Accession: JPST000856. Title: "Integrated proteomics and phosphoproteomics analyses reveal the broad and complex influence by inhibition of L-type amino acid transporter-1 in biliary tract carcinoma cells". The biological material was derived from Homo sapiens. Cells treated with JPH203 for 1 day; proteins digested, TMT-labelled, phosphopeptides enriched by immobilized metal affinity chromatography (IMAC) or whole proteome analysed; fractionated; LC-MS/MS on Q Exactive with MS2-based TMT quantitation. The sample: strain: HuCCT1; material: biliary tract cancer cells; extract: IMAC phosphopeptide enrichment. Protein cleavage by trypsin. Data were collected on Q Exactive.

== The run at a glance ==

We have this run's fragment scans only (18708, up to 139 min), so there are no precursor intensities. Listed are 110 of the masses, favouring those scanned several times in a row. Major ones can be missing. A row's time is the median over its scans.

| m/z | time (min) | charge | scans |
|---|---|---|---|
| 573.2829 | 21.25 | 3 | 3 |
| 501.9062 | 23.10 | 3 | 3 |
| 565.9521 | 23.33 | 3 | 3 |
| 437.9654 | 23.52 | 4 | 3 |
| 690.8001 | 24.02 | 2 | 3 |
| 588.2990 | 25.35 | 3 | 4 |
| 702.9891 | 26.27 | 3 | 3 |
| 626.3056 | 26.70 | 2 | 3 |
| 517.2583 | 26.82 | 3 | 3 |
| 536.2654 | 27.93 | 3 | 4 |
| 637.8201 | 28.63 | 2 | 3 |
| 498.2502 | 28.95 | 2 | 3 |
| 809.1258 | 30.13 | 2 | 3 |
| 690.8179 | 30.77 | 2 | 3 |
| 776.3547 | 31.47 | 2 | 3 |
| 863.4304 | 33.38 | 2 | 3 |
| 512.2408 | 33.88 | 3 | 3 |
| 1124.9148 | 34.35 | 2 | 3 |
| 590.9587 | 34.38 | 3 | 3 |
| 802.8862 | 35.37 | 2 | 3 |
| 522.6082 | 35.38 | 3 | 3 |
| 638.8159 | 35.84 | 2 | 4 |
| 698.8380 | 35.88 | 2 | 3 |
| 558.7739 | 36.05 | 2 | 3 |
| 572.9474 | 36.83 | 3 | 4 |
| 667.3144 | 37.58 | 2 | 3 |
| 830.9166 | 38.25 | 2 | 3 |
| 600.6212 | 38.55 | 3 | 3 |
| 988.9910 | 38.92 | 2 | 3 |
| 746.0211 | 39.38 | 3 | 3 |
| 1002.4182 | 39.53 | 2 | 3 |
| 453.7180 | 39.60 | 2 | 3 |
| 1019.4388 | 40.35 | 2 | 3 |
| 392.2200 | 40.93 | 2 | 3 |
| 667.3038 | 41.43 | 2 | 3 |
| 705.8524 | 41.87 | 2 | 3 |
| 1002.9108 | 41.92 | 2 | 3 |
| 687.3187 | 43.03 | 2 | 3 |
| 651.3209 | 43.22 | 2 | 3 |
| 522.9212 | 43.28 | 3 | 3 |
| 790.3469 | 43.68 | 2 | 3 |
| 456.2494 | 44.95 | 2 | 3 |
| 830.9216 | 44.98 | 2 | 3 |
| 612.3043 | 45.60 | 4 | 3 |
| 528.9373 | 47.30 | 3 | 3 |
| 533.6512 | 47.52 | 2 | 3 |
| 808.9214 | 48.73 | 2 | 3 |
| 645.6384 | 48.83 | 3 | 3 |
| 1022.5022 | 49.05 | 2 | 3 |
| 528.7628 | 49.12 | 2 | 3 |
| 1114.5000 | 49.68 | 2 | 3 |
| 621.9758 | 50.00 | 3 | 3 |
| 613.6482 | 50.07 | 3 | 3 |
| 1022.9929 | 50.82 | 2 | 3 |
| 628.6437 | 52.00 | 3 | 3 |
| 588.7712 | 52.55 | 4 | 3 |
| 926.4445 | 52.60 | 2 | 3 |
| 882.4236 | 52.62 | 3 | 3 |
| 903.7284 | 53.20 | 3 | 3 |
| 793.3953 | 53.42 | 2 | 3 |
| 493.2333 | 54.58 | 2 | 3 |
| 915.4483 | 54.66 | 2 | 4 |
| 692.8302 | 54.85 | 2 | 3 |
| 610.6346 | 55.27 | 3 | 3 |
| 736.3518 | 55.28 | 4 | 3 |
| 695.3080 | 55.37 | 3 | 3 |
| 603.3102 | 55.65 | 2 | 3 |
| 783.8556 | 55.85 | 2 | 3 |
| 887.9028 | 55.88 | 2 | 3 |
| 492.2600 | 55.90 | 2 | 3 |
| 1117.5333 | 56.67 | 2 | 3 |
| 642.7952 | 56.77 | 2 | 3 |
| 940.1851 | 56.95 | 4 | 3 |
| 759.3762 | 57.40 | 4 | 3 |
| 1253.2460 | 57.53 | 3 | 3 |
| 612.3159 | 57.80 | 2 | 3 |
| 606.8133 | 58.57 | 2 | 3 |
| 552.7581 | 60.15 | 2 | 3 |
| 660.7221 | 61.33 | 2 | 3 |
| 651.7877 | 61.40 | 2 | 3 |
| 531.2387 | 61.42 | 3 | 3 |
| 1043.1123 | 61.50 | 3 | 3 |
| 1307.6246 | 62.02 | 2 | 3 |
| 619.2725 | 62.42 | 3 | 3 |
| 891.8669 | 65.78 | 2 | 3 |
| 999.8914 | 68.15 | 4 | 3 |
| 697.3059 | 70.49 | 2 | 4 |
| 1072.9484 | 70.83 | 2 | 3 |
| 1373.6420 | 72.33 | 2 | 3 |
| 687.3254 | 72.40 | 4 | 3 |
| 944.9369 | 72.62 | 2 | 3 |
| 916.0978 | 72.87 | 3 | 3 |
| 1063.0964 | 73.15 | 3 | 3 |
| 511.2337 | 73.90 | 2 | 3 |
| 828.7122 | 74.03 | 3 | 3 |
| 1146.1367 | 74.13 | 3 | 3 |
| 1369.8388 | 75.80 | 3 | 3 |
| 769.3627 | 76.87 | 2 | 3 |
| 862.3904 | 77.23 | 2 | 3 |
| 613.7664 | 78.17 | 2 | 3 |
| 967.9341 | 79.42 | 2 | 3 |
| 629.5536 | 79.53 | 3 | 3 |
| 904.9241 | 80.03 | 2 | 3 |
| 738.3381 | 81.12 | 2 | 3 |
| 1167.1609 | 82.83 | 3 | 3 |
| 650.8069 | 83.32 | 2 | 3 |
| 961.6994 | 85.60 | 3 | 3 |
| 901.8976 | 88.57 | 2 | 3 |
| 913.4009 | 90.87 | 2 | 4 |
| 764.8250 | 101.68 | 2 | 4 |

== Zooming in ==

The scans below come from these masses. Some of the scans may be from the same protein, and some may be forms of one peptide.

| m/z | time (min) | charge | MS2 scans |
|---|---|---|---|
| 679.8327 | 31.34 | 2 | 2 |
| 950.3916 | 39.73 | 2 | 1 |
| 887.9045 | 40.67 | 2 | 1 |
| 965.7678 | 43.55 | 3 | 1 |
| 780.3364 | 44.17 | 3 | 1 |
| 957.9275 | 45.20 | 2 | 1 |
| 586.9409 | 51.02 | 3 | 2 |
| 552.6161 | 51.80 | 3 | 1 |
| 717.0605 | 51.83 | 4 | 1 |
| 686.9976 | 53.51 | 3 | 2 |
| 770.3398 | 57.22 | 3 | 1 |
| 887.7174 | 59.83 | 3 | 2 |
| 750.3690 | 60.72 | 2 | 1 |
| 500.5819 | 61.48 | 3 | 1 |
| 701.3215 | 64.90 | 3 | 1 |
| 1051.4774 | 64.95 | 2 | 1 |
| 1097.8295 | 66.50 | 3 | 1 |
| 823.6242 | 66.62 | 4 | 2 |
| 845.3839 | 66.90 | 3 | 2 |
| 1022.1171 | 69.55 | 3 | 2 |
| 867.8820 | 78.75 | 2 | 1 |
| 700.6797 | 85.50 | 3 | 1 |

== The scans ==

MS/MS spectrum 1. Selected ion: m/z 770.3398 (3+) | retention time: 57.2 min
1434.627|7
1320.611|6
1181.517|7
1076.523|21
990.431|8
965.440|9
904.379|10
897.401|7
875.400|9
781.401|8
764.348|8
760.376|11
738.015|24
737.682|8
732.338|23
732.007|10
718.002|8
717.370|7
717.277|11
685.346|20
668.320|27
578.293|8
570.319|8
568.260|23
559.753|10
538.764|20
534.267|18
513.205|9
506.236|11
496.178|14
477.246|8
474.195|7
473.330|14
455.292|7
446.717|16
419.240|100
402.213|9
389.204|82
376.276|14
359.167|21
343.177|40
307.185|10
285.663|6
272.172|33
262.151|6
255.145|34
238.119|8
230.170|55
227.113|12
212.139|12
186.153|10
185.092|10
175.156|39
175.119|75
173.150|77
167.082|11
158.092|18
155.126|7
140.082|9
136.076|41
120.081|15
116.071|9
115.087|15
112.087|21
Explained peaks: y1 175.119, y2 272.172, y3 419.240, y4 534.267, y6²⁺ 389.204, y7²⁺ 446.717, y9²⁺ 568.260, y1-NH3 158.092, y2-NH3 255.145, y3-NH3 402.213, y6-NH3 760.376, y7-NH3 875.400, y8-NH3 990.431, b2-H3PO4 455.292, b3-H3PO4 570.319, b3-H3PO4²⁺ 285.663, b4-H3PO4 685.346, b4-H3PO4²⁺ 343.177, b7-H3PO4 1076.523, b7-H3PO4²⁺ 538.764, b10-H3PO4 1434.627, parent-H3PO4³⁺ 737.682, int DSR 359.167, int DDSR 474.195, int SRDF 506.236, imm(R-NH3) 112.087, imm(F) 120.081, imm(Y) 136.076, tag ion 230.170
Best match: [TMT6plex]-S[Phospho]RDDLYDQDDSRDFPR
How sure: 99%
Not ruled out: none close

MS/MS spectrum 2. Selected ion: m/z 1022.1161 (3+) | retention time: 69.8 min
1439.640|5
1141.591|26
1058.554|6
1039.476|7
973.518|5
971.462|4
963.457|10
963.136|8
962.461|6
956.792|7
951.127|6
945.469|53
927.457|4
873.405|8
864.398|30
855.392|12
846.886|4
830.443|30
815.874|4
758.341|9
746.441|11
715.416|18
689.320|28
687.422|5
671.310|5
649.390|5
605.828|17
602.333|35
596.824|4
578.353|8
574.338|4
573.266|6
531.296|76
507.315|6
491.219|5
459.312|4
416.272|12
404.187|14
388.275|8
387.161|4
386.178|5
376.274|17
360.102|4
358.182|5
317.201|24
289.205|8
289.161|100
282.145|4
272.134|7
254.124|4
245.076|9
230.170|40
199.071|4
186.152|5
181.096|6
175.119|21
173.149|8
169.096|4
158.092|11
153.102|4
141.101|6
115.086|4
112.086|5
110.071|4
Explained peaks: y1 175.119, y3 289.161, y4 404.187, y5 491.219, y7 689.320, b1 317.201, b2 416.272, b3 531.296, b4 602.333, b5 715.416, b6 830.443, b7 945.469, b8 1058.554, y1-NH3 158.092, y3-NH3 272.134, y4-H2O 386.178, y4-NH3 387.161, y7-H2O 671.310, y8-H2O 758.341, y12-H3PO4²⁺ 573.266, y17-H3PO4²⁺ 815.874, y18-H3PO4²⁺ 864.398, b7-H2O 927.457, b9-H3PO4 1141.591, a1 289.205, a2 388.275, a4 574.338, a5 687.422, int PPS 282.145, imm(R-NH3) 112.086, tag ion 230.170
Best match: [TMT6plex]-SVDALDDLT[Phospho]PPSTAES[Phospho]GSRSPTSN[Deamidated]GGR
How sure: 90%
Not ruled out: none close

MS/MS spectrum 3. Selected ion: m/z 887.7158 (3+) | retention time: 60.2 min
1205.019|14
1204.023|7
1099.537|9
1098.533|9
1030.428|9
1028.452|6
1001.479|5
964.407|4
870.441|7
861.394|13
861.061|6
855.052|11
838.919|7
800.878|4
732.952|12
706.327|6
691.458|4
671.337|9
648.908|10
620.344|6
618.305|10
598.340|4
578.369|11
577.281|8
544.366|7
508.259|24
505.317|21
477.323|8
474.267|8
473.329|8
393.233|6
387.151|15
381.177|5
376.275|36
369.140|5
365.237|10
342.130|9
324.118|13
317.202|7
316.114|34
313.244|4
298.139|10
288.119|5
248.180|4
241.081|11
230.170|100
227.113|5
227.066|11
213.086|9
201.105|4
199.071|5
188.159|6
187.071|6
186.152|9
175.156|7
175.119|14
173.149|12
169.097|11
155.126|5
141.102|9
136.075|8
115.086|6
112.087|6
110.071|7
Explained peaks: y1 376.275, y2 505.317, y3 620.344, y5 870.441, y6 1001.479, y7 1098.533, y9²⁺ 671.337, b1 393.233, b2 508.259, y15-H3PO4²⁺ 1028.452, b3-H3PO4 577.281, b4-H3PO4 706.327, b6-H3PO4 964.407, a1 365.237, parent-H3PO4³⁺ 855.052, imm(R-NH3) 112.087, imm(Y) 136.075, tag ion 230.170, y7 M+1 1099.537
Best match: [TMT6plex]-YDS[Phospho]EEEEESRPMSYDEK[TMT6plex]
How sure: 99%
Not ruled out: none close

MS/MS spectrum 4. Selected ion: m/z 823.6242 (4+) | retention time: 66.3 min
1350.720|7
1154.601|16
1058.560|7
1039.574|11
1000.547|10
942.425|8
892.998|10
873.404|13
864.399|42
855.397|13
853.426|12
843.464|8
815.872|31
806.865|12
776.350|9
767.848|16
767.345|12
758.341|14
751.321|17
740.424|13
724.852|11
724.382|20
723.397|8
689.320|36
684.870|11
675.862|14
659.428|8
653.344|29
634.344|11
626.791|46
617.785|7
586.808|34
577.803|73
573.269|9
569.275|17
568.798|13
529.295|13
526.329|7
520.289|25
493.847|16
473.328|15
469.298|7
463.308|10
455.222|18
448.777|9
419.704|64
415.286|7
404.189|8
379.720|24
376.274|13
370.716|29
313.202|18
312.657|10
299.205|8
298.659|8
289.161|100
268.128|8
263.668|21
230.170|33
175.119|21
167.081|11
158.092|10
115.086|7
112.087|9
Compared with scan 2, the neutral mass is about 227.14 Da heavier. Shared peaks include that scan's y1, y3, y4 and y7.
Explained peaks: y1 175.119, y3 289.161, y4 404.189, y7 689.320, y8 776.350, y18²⁺ 873.404, b3²⁺ 312.657, b5²⁺ 419.704, b6²⁺ 455.222, b8²⁺ 569.275, b9²⁺ 626.791, y1-NH3 158.092, y8-H2O 758.341, y12-H2O²⁺ 573.269, y16-H2O²⁺ 767.345, y17-H2O²⁺ 815.872, y18-H2O²⁺ 864.399, b3-H3PO4 526.329, b3-H3PO4²⁺ 263.668, b4-H3PO4²⁺ 313.202, b5-H3PO4 740.424, b5-H3PO4²⁺ 370.716, b8-H3PO4 1039.574, b8-H3PO4²⁺ 520.289, b9-H3PO4 1154.601, b9-H3PO4²⁺ 577.803, b9-H2O²⁺ 617.785, b10-H3PO4²⁺ 634.344, b11-H3PO4²⁺ 724.852, imm(R-NH3) 112.087, tag ion 230.170, y16-H2O²⁺ M+1 767.848
Best match: [TMT6plex]-ARS[Phospho]VDALDDLT[Phospho]PPSTAESGSRSPTSN[Deamidated]GGR
How sure: 90%
Not ruled out: none close

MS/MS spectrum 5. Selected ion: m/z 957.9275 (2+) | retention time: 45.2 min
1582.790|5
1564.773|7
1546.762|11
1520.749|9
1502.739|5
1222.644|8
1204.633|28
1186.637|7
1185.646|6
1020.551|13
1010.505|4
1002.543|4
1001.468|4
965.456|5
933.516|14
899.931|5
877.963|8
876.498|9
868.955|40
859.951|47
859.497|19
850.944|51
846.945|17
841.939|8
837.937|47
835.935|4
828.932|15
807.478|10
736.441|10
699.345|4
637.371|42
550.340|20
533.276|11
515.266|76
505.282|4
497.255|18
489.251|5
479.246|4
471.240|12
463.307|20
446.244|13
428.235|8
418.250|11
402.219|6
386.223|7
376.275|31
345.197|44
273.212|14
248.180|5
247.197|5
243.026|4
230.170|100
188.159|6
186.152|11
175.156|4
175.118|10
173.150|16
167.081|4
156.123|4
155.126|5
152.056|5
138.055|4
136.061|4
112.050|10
Explained peaks: y1 376.275, y2 463.307, y3 550.340, y4 637.371, y5 736.441, y6 807.478, b1 345.197, b2 446.244, y7-H3PO4 876.498, y8-H3PO4 933.516, y9-H3PO4 1020.551, y11-H3PO4 1204.633, b2-H2O 428.235, b3-H3PO4 515.266, b5-H3PO4 699.345, a2 418.250, tag ion 230.170
Best match: [TMT6plex]-DTS[Phospho]PSSGS[Phospho]AVSSSK[TMT6plex]
How sure: 85%
Not ruled out: [TMT6plex]-DTSPS[Phospho]SGS[Phospho]AVSSSK[TMT6plex] - 15%
The fragments leave the site open.

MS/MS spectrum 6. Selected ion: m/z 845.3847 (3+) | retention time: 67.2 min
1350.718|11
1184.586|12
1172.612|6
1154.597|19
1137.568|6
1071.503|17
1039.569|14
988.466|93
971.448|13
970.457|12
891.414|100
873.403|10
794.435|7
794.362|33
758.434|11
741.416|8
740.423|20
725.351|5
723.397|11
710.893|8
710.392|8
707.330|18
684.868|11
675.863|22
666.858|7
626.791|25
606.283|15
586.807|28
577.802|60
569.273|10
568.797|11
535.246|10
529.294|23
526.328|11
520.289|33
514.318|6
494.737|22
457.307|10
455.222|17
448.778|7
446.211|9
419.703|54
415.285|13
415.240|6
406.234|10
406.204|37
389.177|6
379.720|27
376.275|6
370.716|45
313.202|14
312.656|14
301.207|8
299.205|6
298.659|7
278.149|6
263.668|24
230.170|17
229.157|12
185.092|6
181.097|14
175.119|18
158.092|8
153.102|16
Relative to scan 4, the neutral mass is about 757.34 Da lighter. Shared peaks include scan 4's b3²⁺, b5²⁺, b6²⁺, b8²⁺, b9²⁺ and y1. Shifted by that mass, divided by the ion's charge: that scan's y18²⁺ to 494.737 (y10²⁺ here).
Explained peaks: y1 175.119, y4 406.204, y5 535.246, y6 606.283, y7 707.330, y8 794.362, y9 891.414, y9²⁺ 446.211, y10 988.466, y10²⁺ 494.737, b1 301.207, b2 457.307, b2²⁺ 229.157, b3²⁺ 312.656, b5²⁺ 419.703, b6²⁺ 455.222, b8²⁺ 569.273, b9²⁺ 626.791, y1-NH3 158.092, y4-NH3 389.177, y9-H2O 873.403, y10-H2O 970.457, y10-NH3 971.448, y11-H3PO4 1071.503, y12-H3PO4 1184.586, b3-H3PO4 526.328, b3-H3PO4²⁺ 263.668, b4-H3PO4²⁺ 313.202, b5-H3PO4 740.423, b5-H3PO4²⁺ 370.716, b6-H3PO4²⁺ 406.234, b8-H3PO4 1039.569, b8-H3PO4²⁺ 520.289, b9-H3PO4 1154.597, b9-H3PO4²⁺ 577.802, int PS 185.092, tag ion 230.170
Best match: [TMT6plex]-ARS[Phospho]VDALDDLT[Phospho]PPSTAESGSR
How sure: 99%
Not ruled out: none close

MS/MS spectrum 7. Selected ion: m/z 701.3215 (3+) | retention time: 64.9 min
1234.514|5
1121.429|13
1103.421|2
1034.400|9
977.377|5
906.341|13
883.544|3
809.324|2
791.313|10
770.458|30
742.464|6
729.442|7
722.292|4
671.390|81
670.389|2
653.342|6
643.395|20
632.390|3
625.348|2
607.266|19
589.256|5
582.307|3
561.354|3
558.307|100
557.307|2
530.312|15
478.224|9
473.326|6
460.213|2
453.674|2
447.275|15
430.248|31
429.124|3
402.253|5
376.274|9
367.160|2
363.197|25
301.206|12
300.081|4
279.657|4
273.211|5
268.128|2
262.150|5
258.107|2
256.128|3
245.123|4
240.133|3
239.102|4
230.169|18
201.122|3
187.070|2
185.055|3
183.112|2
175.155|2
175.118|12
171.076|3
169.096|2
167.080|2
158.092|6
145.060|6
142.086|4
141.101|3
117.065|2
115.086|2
Explained peaks: y1 175.118, y2 262.150, y3 363.197, y4 478.224, y5 607.266, y6 722.292, b1 301.206, b2 430.248, b3 558.307, b4 671.390, b5 770.458, b6 883.544, y1-NH3 158.092, y2-NH3 245.123, y4-H2O 460.213, y5-H2O 589.256, y7-H3PO4 791.313, y8-H3PO4 906.341, y8-H3PO4²⁺ 453.674, y9-H3PO4 977.377, y10-H3PO4 1034.400, y11-H3PO4 1121.429, y12-H3PO4 1234.514, a1 273.211, a2 402.253, a3 530.312, a4 643.395, a5 742.464, int SG-CO 117.065, int SG 145.060, int LS-H2O 183.112, int AD 187.070, int LS 201.122, int EQ 258.107, tag ion 230.169
Best match: [TMT6plex]-AEQLVLSGADS[Phospho]DEDTSR
How sure: 99%
Not ruled out: none close

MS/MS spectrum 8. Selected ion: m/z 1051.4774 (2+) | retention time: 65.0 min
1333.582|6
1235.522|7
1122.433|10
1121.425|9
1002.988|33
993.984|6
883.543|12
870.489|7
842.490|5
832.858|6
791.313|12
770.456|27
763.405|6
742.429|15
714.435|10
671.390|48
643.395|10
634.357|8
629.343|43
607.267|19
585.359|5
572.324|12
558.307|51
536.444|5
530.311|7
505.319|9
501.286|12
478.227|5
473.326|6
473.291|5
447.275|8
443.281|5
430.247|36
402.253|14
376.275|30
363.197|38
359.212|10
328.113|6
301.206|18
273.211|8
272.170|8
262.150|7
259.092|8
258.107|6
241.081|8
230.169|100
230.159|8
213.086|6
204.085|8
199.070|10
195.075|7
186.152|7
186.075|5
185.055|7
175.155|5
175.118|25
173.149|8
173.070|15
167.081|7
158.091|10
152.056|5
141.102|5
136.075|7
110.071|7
The same neutral mass as scan 7, in a different charge state and at about the same time. Shared peaks include scan 7's b4, b5, b6, y1, y2, y3, y4 and y5.
Explained peaks: y1 175.118, y2 262.150, y3 363.197, y4 478.227, y5 607.267, b1 301.206, b2 430.247, b3 558.307, b4 671.390, b5 770.456, b6 883.543, y1-NH3 158.091, y7-H3PO4 791.313, y11-H3PO4 1121.425, y13-H3PO4 1333.582, a1 273.211, a2 402.253, a3 530.311, a4 643.395, int EQ 258.107, tag ion 230.169, y11-H3PO4 M+1 1122.433
Best match: [TMT6plex]-AEQLVLSGADS[Phospho]DEDTSR
How sure: 80%
Not ruled out: [TMT6plex]-AEQLVLS[Phospho]GADSDEDTSR - 20%
The fragments leave the site open.

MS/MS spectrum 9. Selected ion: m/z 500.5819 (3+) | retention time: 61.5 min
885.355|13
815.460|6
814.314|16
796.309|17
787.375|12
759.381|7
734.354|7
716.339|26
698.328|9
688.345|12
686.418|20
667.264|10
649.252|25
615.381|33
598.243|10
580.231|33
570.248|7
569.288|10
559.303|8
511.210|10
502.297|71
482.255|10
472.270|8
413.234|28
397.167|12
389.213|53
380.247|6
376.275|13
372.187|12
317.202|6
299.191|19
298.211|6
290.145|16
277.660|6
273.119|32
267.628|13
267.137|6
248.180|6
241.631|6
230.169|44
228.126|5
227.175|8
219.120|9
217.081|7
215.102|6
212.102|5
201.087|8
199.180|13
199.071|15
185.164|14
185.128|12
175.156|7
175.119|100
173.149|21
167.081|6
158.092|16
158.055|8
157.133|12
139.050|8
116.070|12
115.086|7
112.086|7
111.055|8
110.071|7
Explained peaks: y1 175.119, y2 290.145, y3 389.213, y4 502.297, y5 615.381, y6 686.418, y7 815.460, b1 397.167, b2 511.210, b3 598.243, b5 814.314, b6 885.355, y1-NH3 158.092, y2-NH3 273.119, y3-NH3 372.187, y5-H2O²⁺ 299.191, b2-H3PO4 413.234, b3-H2O 580.231, b4-H2O 667.264, b5-H3PO4 716.339, b5-H2O 796.309, b6-H3PO4 787.375, a3 570.248, int AL-CO 157.133, int AL 185.128, int SE-H2O 199.071, int LL-CO 199.180, int EA 201.087, int VD 215.102, int SE 217.081, int LL 227.175, int ALL 298.211, imm(R-NH3) 112.086, tag ion 230.169
Best match: [TMT6plex]-S[Phospho]NSSEALLVDR
How sure: 98%
Not ruled out: none close

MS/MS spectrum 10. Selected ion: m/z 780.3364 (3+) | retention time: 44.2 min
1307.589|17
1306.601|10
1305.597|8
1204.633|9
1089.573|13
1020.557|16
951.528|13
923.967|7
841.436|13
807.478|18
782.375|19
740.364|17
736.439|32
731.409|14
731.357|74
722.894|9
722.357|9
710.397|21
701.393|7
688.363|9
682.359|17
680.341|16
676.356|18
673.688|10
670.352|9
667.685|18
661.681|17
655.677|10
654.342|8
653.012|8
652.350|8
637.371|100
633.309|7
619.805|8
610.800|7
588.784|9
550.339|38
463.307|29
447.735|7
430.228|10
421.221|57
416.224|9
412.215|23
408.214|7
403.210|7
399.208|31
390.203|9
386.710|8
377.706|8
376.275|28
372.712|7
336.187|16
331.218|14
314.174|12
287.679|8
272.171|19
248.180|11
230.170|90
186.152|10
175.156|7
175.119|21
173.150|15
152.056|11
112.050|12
Explained peaks: y1 376.275, y2 463.307, y3 550.339, y4 637.371, y5 736.439, y6 807.478, y8 951.528, b1 331.218, y9-H3PO4 1020.557, y11-H3PO4 1204.633, b4-H3PO4²⁺ 336.187, b5-H3PO4²⁺ 386.710, tag ion 230.170
Best match: [TMT6plex]-TS[Phospho]RDTS[Phospho]PSS[Phospho]GSAVSSSK[TMT6plex]
How sure: 25%
Not ruled out: [TMT6plex]-TS[Phospho]RDTSPS[Phospho]S[Phospho]GSAVSSSK[TMT6plex] - 20%; [TMT6plex]-TSRDT[Phospho]S[Phospho]PSS[Phospho]GSAVSSSK[TMT6plex] - 15%; [TMT6plex]-TS[Phospho]RDTS[Phospho]PS[Phospho]SGSAVSSSK[TMT6plex] - 10%; none of these - 30%
The fragments leave the site open.

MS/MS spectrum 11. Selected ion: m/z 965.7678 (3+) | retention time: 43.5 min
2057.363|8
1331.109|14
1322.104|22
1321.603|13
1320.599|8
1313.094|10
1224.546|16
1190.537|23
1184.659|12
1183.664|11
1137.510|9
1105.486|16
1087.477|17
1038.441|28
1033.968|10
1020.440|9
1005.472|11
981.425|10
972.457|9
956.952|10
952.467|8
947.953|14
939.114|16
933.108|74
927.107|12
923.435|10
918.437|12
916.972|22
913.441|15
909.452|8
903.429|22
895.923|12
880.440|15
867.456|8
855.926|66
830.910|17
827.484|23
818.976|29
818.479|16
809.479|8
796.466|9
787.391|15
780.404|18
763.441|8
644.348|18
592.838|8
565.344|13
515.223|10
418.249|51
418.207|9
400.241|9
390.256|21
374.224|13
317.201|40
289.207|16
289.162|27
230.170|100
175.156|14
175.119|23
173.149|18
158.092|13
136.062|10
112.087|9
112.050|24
Explained peaks: y1 175.119, y3 289.162, y4 418.207, y10 981.425, y11 1038.441, y12 1137.510, y13 1224.546, y15²⁺ 855.926, y16²⁺ 913.441, b1 317.201, b2 418.249, b4 644.348, b7 903.429, y1-NH3 158.092, y5-NH3 515.223, y11-H2O 1020.440, y17-H3PO4²⁺ 947.953, y18-H3PO4²⁺ 1005.472, y19-H3PO4²⁺ 1033.968, b2-H2O 400.241, b8-H3PO4 972.457, b9-H3PO4 1087.477, b11-H3PO4²⁺ 787.391, b12-H3PO4²⁺ 830.910, b13-H3PO4²⁺ 880.440, b15-H3PO4²⁺ 952.467, a1 289.207, a2 390.256, parent-H3PO4³⁺ 933.108, imm(R-NH3) 112.087, tag ion 230.170
Best match: [TMT6plex]-STPESGDS[Phospho]DK[TMT6plex]ESVGSSSTSNEGGR
How sure: 95%
Not ruled out: none close

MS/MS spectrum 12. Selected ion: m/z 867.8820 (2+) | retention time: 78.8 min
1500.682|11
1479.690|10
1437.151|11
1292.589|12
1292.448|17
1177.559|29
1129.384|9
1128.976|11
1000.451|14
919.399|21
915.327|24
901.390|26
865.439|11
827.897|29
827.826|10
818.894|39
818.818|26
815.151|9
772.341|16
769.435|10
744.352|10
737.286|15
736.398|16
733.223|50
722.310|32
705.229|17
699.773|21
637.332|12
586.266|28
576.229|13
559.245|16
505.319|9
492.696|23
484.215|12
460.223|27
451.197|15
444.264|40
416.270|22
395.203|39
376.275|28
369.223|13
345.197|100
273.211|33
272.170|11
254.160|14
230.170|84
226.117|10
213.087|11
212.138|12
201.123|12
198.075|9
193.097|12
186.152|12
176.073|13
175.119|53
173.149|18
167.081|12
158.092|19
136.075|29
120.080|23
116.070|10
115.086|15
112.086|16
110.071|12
Explained peaks: y1 175.119, y3 395.203, y5 637.332, y6 736.398, y7 865.439, b1 345.197, b2 460.223, y1-NH3 158.092, y10-H3PO4 1177.559, y11-H3PO4 1292.589, b4-H3PO4 586.266, b5-H3PO4 772.341, b6-H3PO4 901.390, b7-H3PO4 1000.451, parent-H3PO4²⁺ 818.894, imm(R-NH3) 112.086, imm(Y) 136.075, tag ion 230.170
Best match: [TMT6plex]-DDGS[Phospho]WEVIEGYR
How sure: 99%
Not ruled out: none close

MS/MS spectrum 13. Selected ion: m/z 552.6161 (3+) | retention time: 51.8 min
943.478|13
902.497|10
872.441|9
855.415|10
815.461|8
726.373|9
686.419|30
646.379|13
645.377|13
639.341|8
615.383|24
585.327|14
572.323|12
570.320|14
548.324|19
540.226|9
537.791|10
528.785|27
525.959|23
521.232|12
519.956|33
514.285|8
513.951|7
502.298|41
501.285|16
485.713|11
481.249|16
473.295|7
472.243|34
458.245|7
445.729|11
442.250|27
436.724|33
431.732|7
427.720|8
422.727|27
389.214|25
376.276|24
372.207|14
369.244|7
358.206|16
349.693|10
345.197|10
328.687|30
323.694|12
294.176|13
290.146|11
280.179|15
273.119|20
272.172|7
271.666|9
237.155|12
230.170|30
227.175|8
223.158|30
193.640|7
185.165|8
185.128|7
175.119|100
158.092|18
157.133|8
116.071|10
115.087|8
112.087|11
Against scan 9, this peptide measures about 156.10 Da heavier. Recurring here: that scan's y1, y2, y3, y4, y5, y6 and y7.
Explained peaks: y1 175.119, y2 290.146, y3 389.214, y4 502.298, y5 615.383, y6 686.419, y7 815.461, y8 902.497, b1²⁺ 193.640, b2²⁺ 237.155, b3²⁺ 294.176, b6²⁺ 485.713, b7²⁺ 521.232, y1-NH3 158.092, y2-NH3 273.119, b3-NH3 570.320, b4-H3PO4²⁺ 328.687, b5-H3PO4²⁺ 372.207, b6-H3PO4 872.441, b6-H3PO4²⁺ 436.724, b7-H3PO4 943.478, b7-H3PO4²⁺ 472.243, b8-H3PO4²⁺ 528.785, b9-H3PO4²⁺ 585.327, parent-H3PO4³⁺ 519.956, int AL-CO 157.133, int AL 185.128, int LL 227.175, imm(R-NH3) 112.087, tag ion 230.170
Best match: [TMT6plex]-RSNS[Phospho]SEALLVDR
How sure: 95%
Not ruled out: none close

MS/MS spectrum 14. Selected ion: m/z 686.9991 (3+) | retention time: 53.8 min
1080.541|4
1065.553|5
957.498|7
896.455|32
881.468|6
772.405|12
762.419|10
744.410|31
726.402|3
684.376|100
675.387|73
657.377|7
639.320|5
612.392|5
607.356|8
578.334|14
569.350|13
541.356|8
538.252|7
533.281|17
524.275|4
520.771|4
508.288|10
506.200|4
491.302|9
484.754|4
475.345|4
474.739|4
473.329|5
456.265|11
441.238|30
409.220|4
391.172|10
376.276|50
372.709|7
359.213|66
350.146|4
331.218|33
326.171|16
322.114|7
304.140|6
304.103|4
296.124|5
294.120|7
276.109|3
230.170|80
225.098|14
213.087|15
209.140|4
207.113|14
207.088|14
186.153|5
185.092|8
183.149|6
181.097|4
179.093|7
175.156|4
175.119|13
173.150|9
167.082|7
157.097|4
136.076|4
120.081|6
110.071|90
Explained peaks: y1 376.276, y2 491.302, y3 578.334, y4 675.387, b1 359.213, b2 456.265, b3 569.350, b4 684.376, b6 896.455, b8 1080.541, y4-H2O 657.377, y5-H3PO4 744.410, y5-H3PO4²⁺ 372.709, y6-H3PO4 881.468, y6-H3PO4²⁺ 441.238, y7-H3PO4²⁺ 484.754, y8-H3PO4 1065.553, y8-H3PO4²⁺ 533.281, y10-H3PO4²⁺ 639.320, a1 331.218, a3 541.356, int PS-CO 157.097, int PS-H2O 167.082, int PS 185.092, int SH-H2O 207.088, int DP 213.087, int SH 225.098, int PLD 326.171, int PLDPD 538.252, imm(H) 110.071, tag ion 230.170
Best match: [TMT6plex]-EPLDPDPSHS[Phospho]PSDK[TMT6plex]
How sure: 99%
Not ruled out: none close

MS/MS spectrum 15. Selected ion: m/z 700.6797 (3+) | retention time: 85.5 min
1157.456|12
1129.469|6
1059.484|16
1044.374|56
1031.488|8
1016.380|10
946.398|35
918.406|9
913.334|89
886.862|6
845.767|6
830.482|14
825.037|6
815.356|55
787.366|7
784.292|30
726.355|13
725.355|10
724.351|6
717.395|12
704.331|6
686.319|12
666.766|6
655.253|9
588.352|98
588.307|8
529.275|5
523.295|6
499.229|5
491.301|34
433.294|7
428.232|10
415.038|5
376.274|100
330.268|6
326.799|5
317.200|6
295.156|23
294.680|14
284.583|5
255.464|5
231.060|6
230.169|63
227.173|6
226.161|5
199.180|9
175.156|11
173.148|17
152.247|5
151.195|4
Explained peaks: y1 376.274, y2 491.301, y3 588.352, y3²⁺ 294.680, y4 717.395, y5 830.482, b3 655.253, b4 784.292, b5 913.334, b6 1044.374, b7 1157.456, b2-H3PO4 428.232, b4-H3PO4 686.319, b5-H3PO4 815.356, b6-H3PO4 946.398, b7-H3PO4 1059.484, a6 1016.380, a7 1129.469, int II-CO 199.180, int II 227.173, tag ion 230.169
Best match: [TMT6plex]-S[Phospho]EEEEMIILEPDK[TMT6plex]
How sure: 99%
Not ruled out: none close

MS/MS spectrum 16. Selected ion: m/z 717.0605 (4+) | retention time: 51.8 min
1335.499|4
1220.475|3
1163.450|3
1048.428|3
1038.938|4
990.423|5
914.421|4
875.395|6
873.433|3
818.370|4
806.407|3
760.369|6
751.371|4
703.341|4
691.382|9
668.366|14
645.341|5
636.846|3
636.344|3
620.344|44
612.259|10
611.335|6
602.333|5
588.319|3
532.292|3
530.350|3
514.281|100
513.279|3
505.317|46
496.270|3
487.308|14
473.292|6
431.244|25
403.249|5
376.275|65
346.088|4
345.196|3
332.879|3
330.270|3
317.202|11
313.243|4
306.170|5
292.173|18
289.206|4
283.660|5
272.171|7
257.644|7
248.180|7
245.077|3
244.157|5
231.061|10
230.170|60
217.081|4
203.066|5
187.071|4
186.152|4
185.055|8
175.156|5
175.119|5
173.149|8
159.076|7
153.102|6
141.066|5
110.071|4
Explained peaks: y1 376.275, y2 505.317, y3 620.344, y4 691.382, y5 806.407, b1 317.202, b2 431.244, b3 612.259, y2-H2O 487.308, y2-H2O²⁺ 244.157, y3-H2O 602.333, b3-H3PO4 514.281, b4-H3PO4 611.335, b7-H3PO4 914.421, b8-H3PO4²⁺ 636.344, b10-H3PO4²⁺ 751.371, b15-H3PO4²⁺ 1038.938, a1 289.206, a2 403.249, int DA-CO 159.076, int DA 187.071, int DD-CO 203.066, int DE-CO 217.081, int DD 231.061, int DE 245.077, int DDD 346.088, int DK[TMT6plex] 473.292, int DK[TMT6plex]D 588.319, int GDK[TMT6plex]D 645.341, int DK[TMT6plex]DD 703.341, int PMGDK[TMT6plex]D 873.433, tag ion 230.170, b8-H3PO4²⁺ M+1 636.846
Best match: [TMT6plex]-SNT[Phospho]PMGDK[TMT6plex]DDDDDDDADEK[TMT6plex]
How sure: 99%
Not ruled out: none close

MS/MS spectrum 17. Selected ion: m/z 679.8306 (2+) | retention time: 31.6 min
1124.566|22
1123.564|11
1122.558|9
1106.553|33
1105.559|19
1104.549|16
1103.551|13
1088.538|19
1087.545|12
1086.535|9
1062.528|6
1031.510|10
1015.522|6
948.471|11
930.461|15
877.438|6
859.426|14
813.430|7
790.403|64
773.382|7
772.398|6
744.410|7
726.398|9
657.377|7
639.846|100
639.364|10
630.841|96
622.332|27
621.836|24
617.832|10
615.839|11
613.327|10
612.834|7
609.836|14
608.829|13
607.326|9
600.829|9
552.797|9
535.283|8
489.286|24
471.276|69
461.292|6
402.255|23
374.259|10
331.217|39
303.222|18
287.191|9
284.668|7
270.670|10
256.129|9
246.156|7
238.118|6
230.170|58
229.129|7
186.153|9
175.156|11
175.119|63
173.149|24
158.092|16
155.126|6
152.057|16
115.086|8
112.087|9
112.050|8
Explained peaks: y1 175.119, y2 246.156, y5 535.283, y8 790.403, b1 331.217, b2 402.255, y1-NH3 158.092, y2-NH3 229.129, y8-H2O 772.398, y8-NH3 773.382, y9-H3PO4 859.426, y10-H3PO4 930.461, b3-H3PO4 471.276, b5-H3PO4 639.364, b6-H3PO4 726.398, b7-H3PO4 813.430, b9-H3PO4 1015.522, a1 303.222, a2 374.259, parent-H3PO4²⁺ 630.841, int PAS-H2O 238.118, int PAS 256.129, imm(R-NH3) 112.087, tag ion 230.170
Best match: [TMT6plex]-TAS[Phospho]PASSTTAR
How sure: 90%
Not ruled out: [TMT6plex]-TASPAS[Phospho]STTAR - 5%
The fragments leave the site open.

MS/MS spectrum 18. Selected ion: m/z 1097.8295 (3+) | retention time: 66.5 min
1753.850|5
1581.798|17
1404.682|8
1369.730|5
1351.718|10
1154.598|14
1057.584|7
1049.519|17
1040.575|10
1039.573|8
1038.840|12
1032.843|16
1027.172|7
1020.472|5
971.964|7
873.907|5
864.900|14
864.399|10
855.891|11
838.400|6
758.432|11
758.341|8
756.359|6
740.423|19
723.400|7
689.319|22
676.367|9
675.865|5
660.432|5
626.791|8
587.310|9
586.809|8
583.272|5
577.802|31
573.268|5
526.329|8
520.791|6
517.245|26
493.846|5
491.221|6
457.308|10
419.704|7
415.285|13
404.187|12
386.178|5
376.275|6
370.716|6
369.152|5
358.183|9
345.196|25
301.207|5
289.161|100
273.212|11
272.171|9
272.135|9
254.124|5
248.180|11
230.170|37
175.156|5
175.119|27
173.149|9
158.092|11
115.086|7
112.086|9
Explained peaks: y1 175.119, y3 289.161, b1 301.207, b2 457.308, b5 838.400, b5²⁺ 419.704, b9²⁺ 626.791, y1-NH3 158.092, y3-NH3 272.135, y4-NH3 386.178, y6-H2O 573.268, y8-NH3 758.341, b3-H3PO4 526.329, b5-H3PO4 740.423, b5-H3PO4²⁺ 370.716, b8-H3PO4 1039.573, b9-H3PO4 1154.598, b9-H3PO4²⁺ 577.802, a1 273.212, int PPSTAE 583.272, imm(R-NH3) 112.086, tag ion 230.170, b8-H3PO4 M+1 1040.575
Best match: [TMT6plex]-ARS[Phospho]VDALDDLTPPSTAES[Phospho]GSRSPTSNGGR with an M+1 precursor
How sure: 15%
Not ruled out: [TMT6plex]-ARS[Phospho]VDALDDLTPPSTAESGS[Phospho]RSPTSNGGR with an M+1 precursor - 15%; [TMT6plex]-ARS[Phospho]VDALDDLTPPSTAESGSRS[Phospho]PTSNGGR with an M+1 precursor - 10%; [TMT6plex]-ARS[Phospho]VDALDDLT[Phospho]PPSTAESGSRSPTSNGGR with an M+1 precursor - 10%; none of these - 50%
The fragments leave the site open.

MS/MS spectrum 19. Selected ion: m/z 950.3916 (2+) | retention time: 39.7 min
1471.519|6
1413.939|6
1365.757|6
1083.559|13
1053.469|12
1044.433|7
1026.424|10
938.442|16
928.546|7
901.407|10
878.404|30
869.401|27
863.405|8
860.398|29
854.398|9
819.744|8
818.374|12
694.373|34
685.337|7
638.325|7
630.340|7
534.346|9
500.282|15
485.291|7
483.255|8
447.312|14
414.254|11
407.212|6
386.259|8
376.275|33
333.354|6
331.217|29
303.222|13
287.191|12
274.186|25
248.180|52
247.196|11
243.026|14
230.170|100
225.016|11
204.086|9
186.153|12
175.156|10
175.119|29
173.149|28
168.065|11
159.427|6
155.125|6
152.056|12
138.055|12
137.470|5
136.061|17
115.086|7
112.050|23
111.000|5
Explained peaks: y1 376.275, y2 447.312, y3 534.346, y4 694.373, y6 938.442, y7 1053.469, b1 331.217, b2-CH4SO 414.254, a1 303.222, parent-H3PO4²⁺ 901.407, tag ion 230.170
Best match: [TMT6plex]-TM[Oxidation]SS[Phospho]DDEDC[Carbamidomethyl]SAK[TMT6plex]
How sure: 50%
Not ruled out: [TMT6plex]-TM[Oxidation]S[Phospho]SDDEDC[Carbamidomethyl]SAK[TMT6plex] - 50%
The fragments leave the site open.

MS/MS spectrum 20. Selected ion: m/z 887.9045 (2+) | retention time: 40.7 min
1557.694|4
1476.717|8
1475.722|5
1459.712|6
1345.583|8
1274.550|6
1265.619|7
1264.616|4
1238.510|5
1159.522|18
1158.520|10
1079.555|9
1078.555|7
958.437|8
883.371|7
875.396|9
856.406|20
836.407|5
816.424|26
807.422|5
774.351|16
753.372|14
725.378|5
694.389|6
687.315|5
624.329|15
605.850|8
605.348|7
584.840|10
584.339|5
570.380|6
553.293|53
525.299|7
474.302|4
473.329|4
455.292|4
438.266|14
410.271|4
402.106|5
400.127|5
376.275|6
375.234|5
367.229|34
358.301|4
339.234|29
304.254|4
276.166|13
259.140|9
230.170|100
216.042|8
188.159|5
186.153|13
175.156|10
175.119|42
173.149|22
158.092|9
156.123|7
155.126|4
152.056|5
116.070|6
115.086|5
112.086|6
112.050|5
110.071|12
Explained peaks: y1 175.119, y2 276.166, y3 375.234, y4 474.302, y6 774.351, y7 875.396, b1 367.229, b2 438.266, b3 553.293, b4 624.329, b5 753.372, y1-NH3 158.092, y2-NH3 259.140, y8-CH4SO 958.437, y10-CH4SO 1158.520, b6-CH4SO 836.407, a1 339.234, a2 410.271, a3 525.299, a5 725.378, int GY[Phospho]V 400.127, int TGY[Phospho] 402.106, imm(H) 110.071, imm(R-NH3) 112.086, imm(Y(ph)) 216.042, tag ion 230.170
Best match: [TMT6plex]-HADAEM[Oxidation]TGY[Phospho]VVTR
How sure: 55%
Not ruled out: [TMT6plex]-HADAEM[Oxidation]T[Phospho]GYVVTR - 45%
The fragments leave the site open.

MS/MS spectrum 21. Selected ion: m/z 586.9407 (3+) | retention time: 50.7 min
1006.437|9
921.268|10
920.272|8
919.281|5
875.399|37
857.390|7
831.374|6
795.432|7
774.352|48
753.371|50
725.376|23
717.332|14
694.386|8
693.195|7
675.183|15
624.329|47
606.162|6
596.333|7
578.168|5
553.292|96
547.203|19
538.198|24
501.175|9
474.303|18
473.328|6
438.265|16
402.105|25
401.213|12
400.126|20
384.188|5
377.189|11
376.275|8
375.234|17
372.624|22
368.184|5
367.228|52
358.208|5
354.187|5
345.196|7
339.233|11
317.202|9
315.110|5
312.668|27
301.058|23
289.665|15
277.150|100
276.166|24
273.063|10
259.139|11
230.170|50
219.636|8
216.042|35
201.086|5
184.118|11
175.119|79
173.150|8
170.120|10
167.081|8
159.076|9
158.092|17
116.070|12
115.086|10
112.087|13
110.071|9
Explained peaks: y1 175.119, y2 276.166, y3 375.234, y4 474.303, y5 717.332, y6 774.352, y7 875.399, y8 1006.437, b1 367.228, b1²⁺ 184.118, b2 438.265, b2²⁺ 219.636, b3 553.292, b3²⁺ 277.150, b4 624.329, b4²⁺ 312.668, b5 753.371, b5²⁺ 377.189, y1-NH3 158.092, y2-NH3 259.139, y3-NH3 358.208, y7-H2O 857.390, b5-H2O²⁺ 368.184, a1 339.233, a4 596.333, a5 725.376, int TG 159.076, int AE 201.086, int GY[Phospho]-CO 273.063, int GY[Phospho] 301.058, int GY[Phospho]V 400.126, int TGY[Phospho] 402.105, int TGY[Phospho]V 501.175, imm(H) 110.071, imm(R-NH3) 112.087, imm(Y(ph)) 216.042, tag ion 230.170
Best match: [TMT6plex]-HADAEMTGY[Phospho]VVTR
How sure: 99%
Not ruled out: none close

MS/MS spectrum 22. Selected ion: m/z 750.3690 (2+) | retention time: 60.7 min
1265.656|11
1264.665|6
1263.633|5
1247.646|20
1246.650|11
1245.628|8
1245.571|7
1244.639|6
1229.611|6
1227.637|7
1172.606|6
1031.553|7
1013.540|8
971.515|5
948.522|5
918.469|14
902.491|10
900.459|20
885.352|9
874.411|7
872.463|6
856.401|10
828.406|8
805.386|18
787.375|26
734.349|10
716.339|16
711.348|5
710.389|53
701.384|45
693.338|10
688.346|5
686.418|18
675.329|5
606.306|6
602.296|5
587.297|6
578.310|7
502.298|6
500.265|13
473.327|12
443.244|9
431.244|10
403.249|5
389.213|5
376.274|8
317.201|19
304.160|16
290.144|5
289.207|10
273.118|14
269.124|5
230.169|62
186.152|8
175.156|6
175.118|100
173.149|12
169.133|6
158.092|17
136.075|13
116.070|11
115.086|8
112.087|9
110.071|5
Same neutral mass as scan 9, in a different charge state. A modification may sit on another residue here, which would move the fragments between the two sites. The peaks in common include that scan's b6, y1, y2, y3, y4 and y6.
Explained peaks: y1 175.118, y2 290.144, y3 389.213, y4 502.298, y6 686.418, y8 902.491, b1 317.201, b2 431.244, b6 885.352, y1-NH3 158.092, y2-NH3 273.118, y9-H3PO4 971.515, b3-H3PO4 500.265, b4-H3PO4 587.297, b5-H3PO4 716.339, b6-H3PO4 787.375, b7-H3PO4 900.459, b8-H3PO4 1013.540, b10-H3PO4 1227.637, a1 289.207, a2 403.249, parent-H3PO4²⁺ 701.384, imm(R-NH3) 112.087, tag ion 230.169
Best match: [TMT6plex]-SNS[Phospho]SEALLVDR
How sure: 98%
Not ruled out: none close

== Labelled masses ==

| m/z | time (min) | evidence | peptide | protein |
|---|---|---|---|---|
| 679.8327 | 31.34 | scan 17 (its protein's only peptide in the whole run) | [TMT6plex]-TAS[Phospho]PASSTTAR (site uncertain) | PDLIM1 (rests on one peptide) |
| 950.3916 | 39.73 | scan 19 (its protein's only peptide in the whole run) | [TMT6plex]-TM[Oxidation]SS[Phospho]DDEDC[Carbamidomethyl]SAK[TMT6plex] (site uncertain) | INTS10 (rests on one peptide) |
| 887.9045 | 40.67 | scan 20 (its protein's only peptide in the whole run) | [TMT6plex]-HADAEM[Oxidation]TGY[Phospho]VVTR (site uncertain) | MAPK13 (rests on one peptide) |
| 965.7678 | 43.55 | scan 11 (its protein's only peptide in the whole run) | [TMT6plex]-STPESGDS[Phospho]DK[TMT6plex]ESVGSSSTSNEGGR | OTUD7B (rests on one peptide) |
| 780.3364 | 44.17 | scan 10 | [TMT6plex]-TS[Phospho]RDTS[Phospho]PSS[Phospho]GSAVSSSK[TMT6plex] (only a guess) | PPHLN1, if the peptide is right |
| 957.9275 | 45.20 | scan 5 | [TMT6plex]-DTS[Phospho]PSSGS[Phospho]AVSSSK[TMT6plex] (site uncertain) | PPHLN1 |
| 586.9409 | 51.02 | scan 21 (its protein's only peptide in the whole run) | [TMT6plex]-HADAEMTGY[Phospho]VVTR | MAPK13 (rests on one peptide) |
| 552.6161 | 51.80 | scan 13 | [TMT6plex]-RSNS[Phospho]SEALLVDR | CCDC120 |
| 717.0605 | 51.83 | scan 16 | [TMT6plex]-SNT[Phospho]PMGDK[TMT6plex]DDDDDDDADEK[TMT6plex] | UBR4 |
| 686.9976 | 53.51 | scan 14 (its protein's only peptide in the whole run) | [TMT6plex]-EPLDPDPSHS[Phospho]PSDK[TMT6plex] | TOR1AIP2 (rests on one peptide) |
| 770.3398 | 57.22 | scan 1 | [TMT6plex]-S[Phospho]RDDLYDQDDSRDFPR | LSR |
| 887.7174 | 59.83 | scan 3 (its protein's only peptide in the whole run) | [TMT6plex]-YDS[Phospho]EEEEESRPMSYDEK[TMT6plex] | BRD2 (rests on one peptide) |
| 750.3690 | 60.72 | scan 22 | [TMT6plex]-SNS[Phospho]SEALLVDR | CCDC120 |
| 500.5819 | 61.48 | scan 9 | [TMT6plex]-S[Phospho]NSSEALLVDR | CCDC120 |
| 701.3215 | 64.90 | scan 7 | [TMT6plex]-AEQLVLSGADS[Phospho]DEDTSR | COBL |
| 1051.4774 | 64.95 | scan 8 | [TMT6plex]-AEQLVLSGADS[Phospho]DEDTSR (site uncertain) | COBL |
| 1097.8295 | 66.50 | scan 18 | [TMT6plex]-ARS[Phospho]VDALDDLTPPSTAES[Phospho]GSRSPTSNGGR with an M+1 precursor (only a guess) | LSR, if the peptide is right |
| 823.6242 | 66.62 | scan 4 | [TMT6plex]-ARS[Phospho]VDALDDLT[Phospho]PPSTAESGSRSPTSN[Deamidated]GGR | LSR |
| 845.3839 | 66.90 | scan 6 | [TMT6plex]-ARS[Phospho]VDALDDLT[Phospho]PPSTAESGSR | LSR |
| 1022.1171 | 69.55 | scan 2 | [TMT6plex]-SVDALDDLT[Phospho]PPSTAES[Phospho]GSRSPTSN[Deamidated]GGR | LSR |
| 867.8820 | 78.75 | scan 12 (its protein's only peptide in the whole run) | [TMT6plex]-DDGS[Phospho]WEVIEGYR | GLUD1 (or a close relative) (rests on one peptide) |
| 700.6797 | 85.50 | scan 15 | [TMT6plex]-S[Phospho]EEEEMIILEPDK[TMT6plex] | EXOSC9 |

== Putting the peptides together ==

- Scans 1, 2, 4 and 6: 4 peptides of Lipolysis-stimulated lipoprotein receptor (LSR, Q86X29). These scans cover residues 491-519 and 530-545 of its 649 residues. Scan 18 may belong here too.
- Scans 9, 13 and 22: 2 peptides of Coiled-coil domain-containing protein 120 (CCDC120, Q96HB5). These scans cover residues 357-368 of its 630 residues.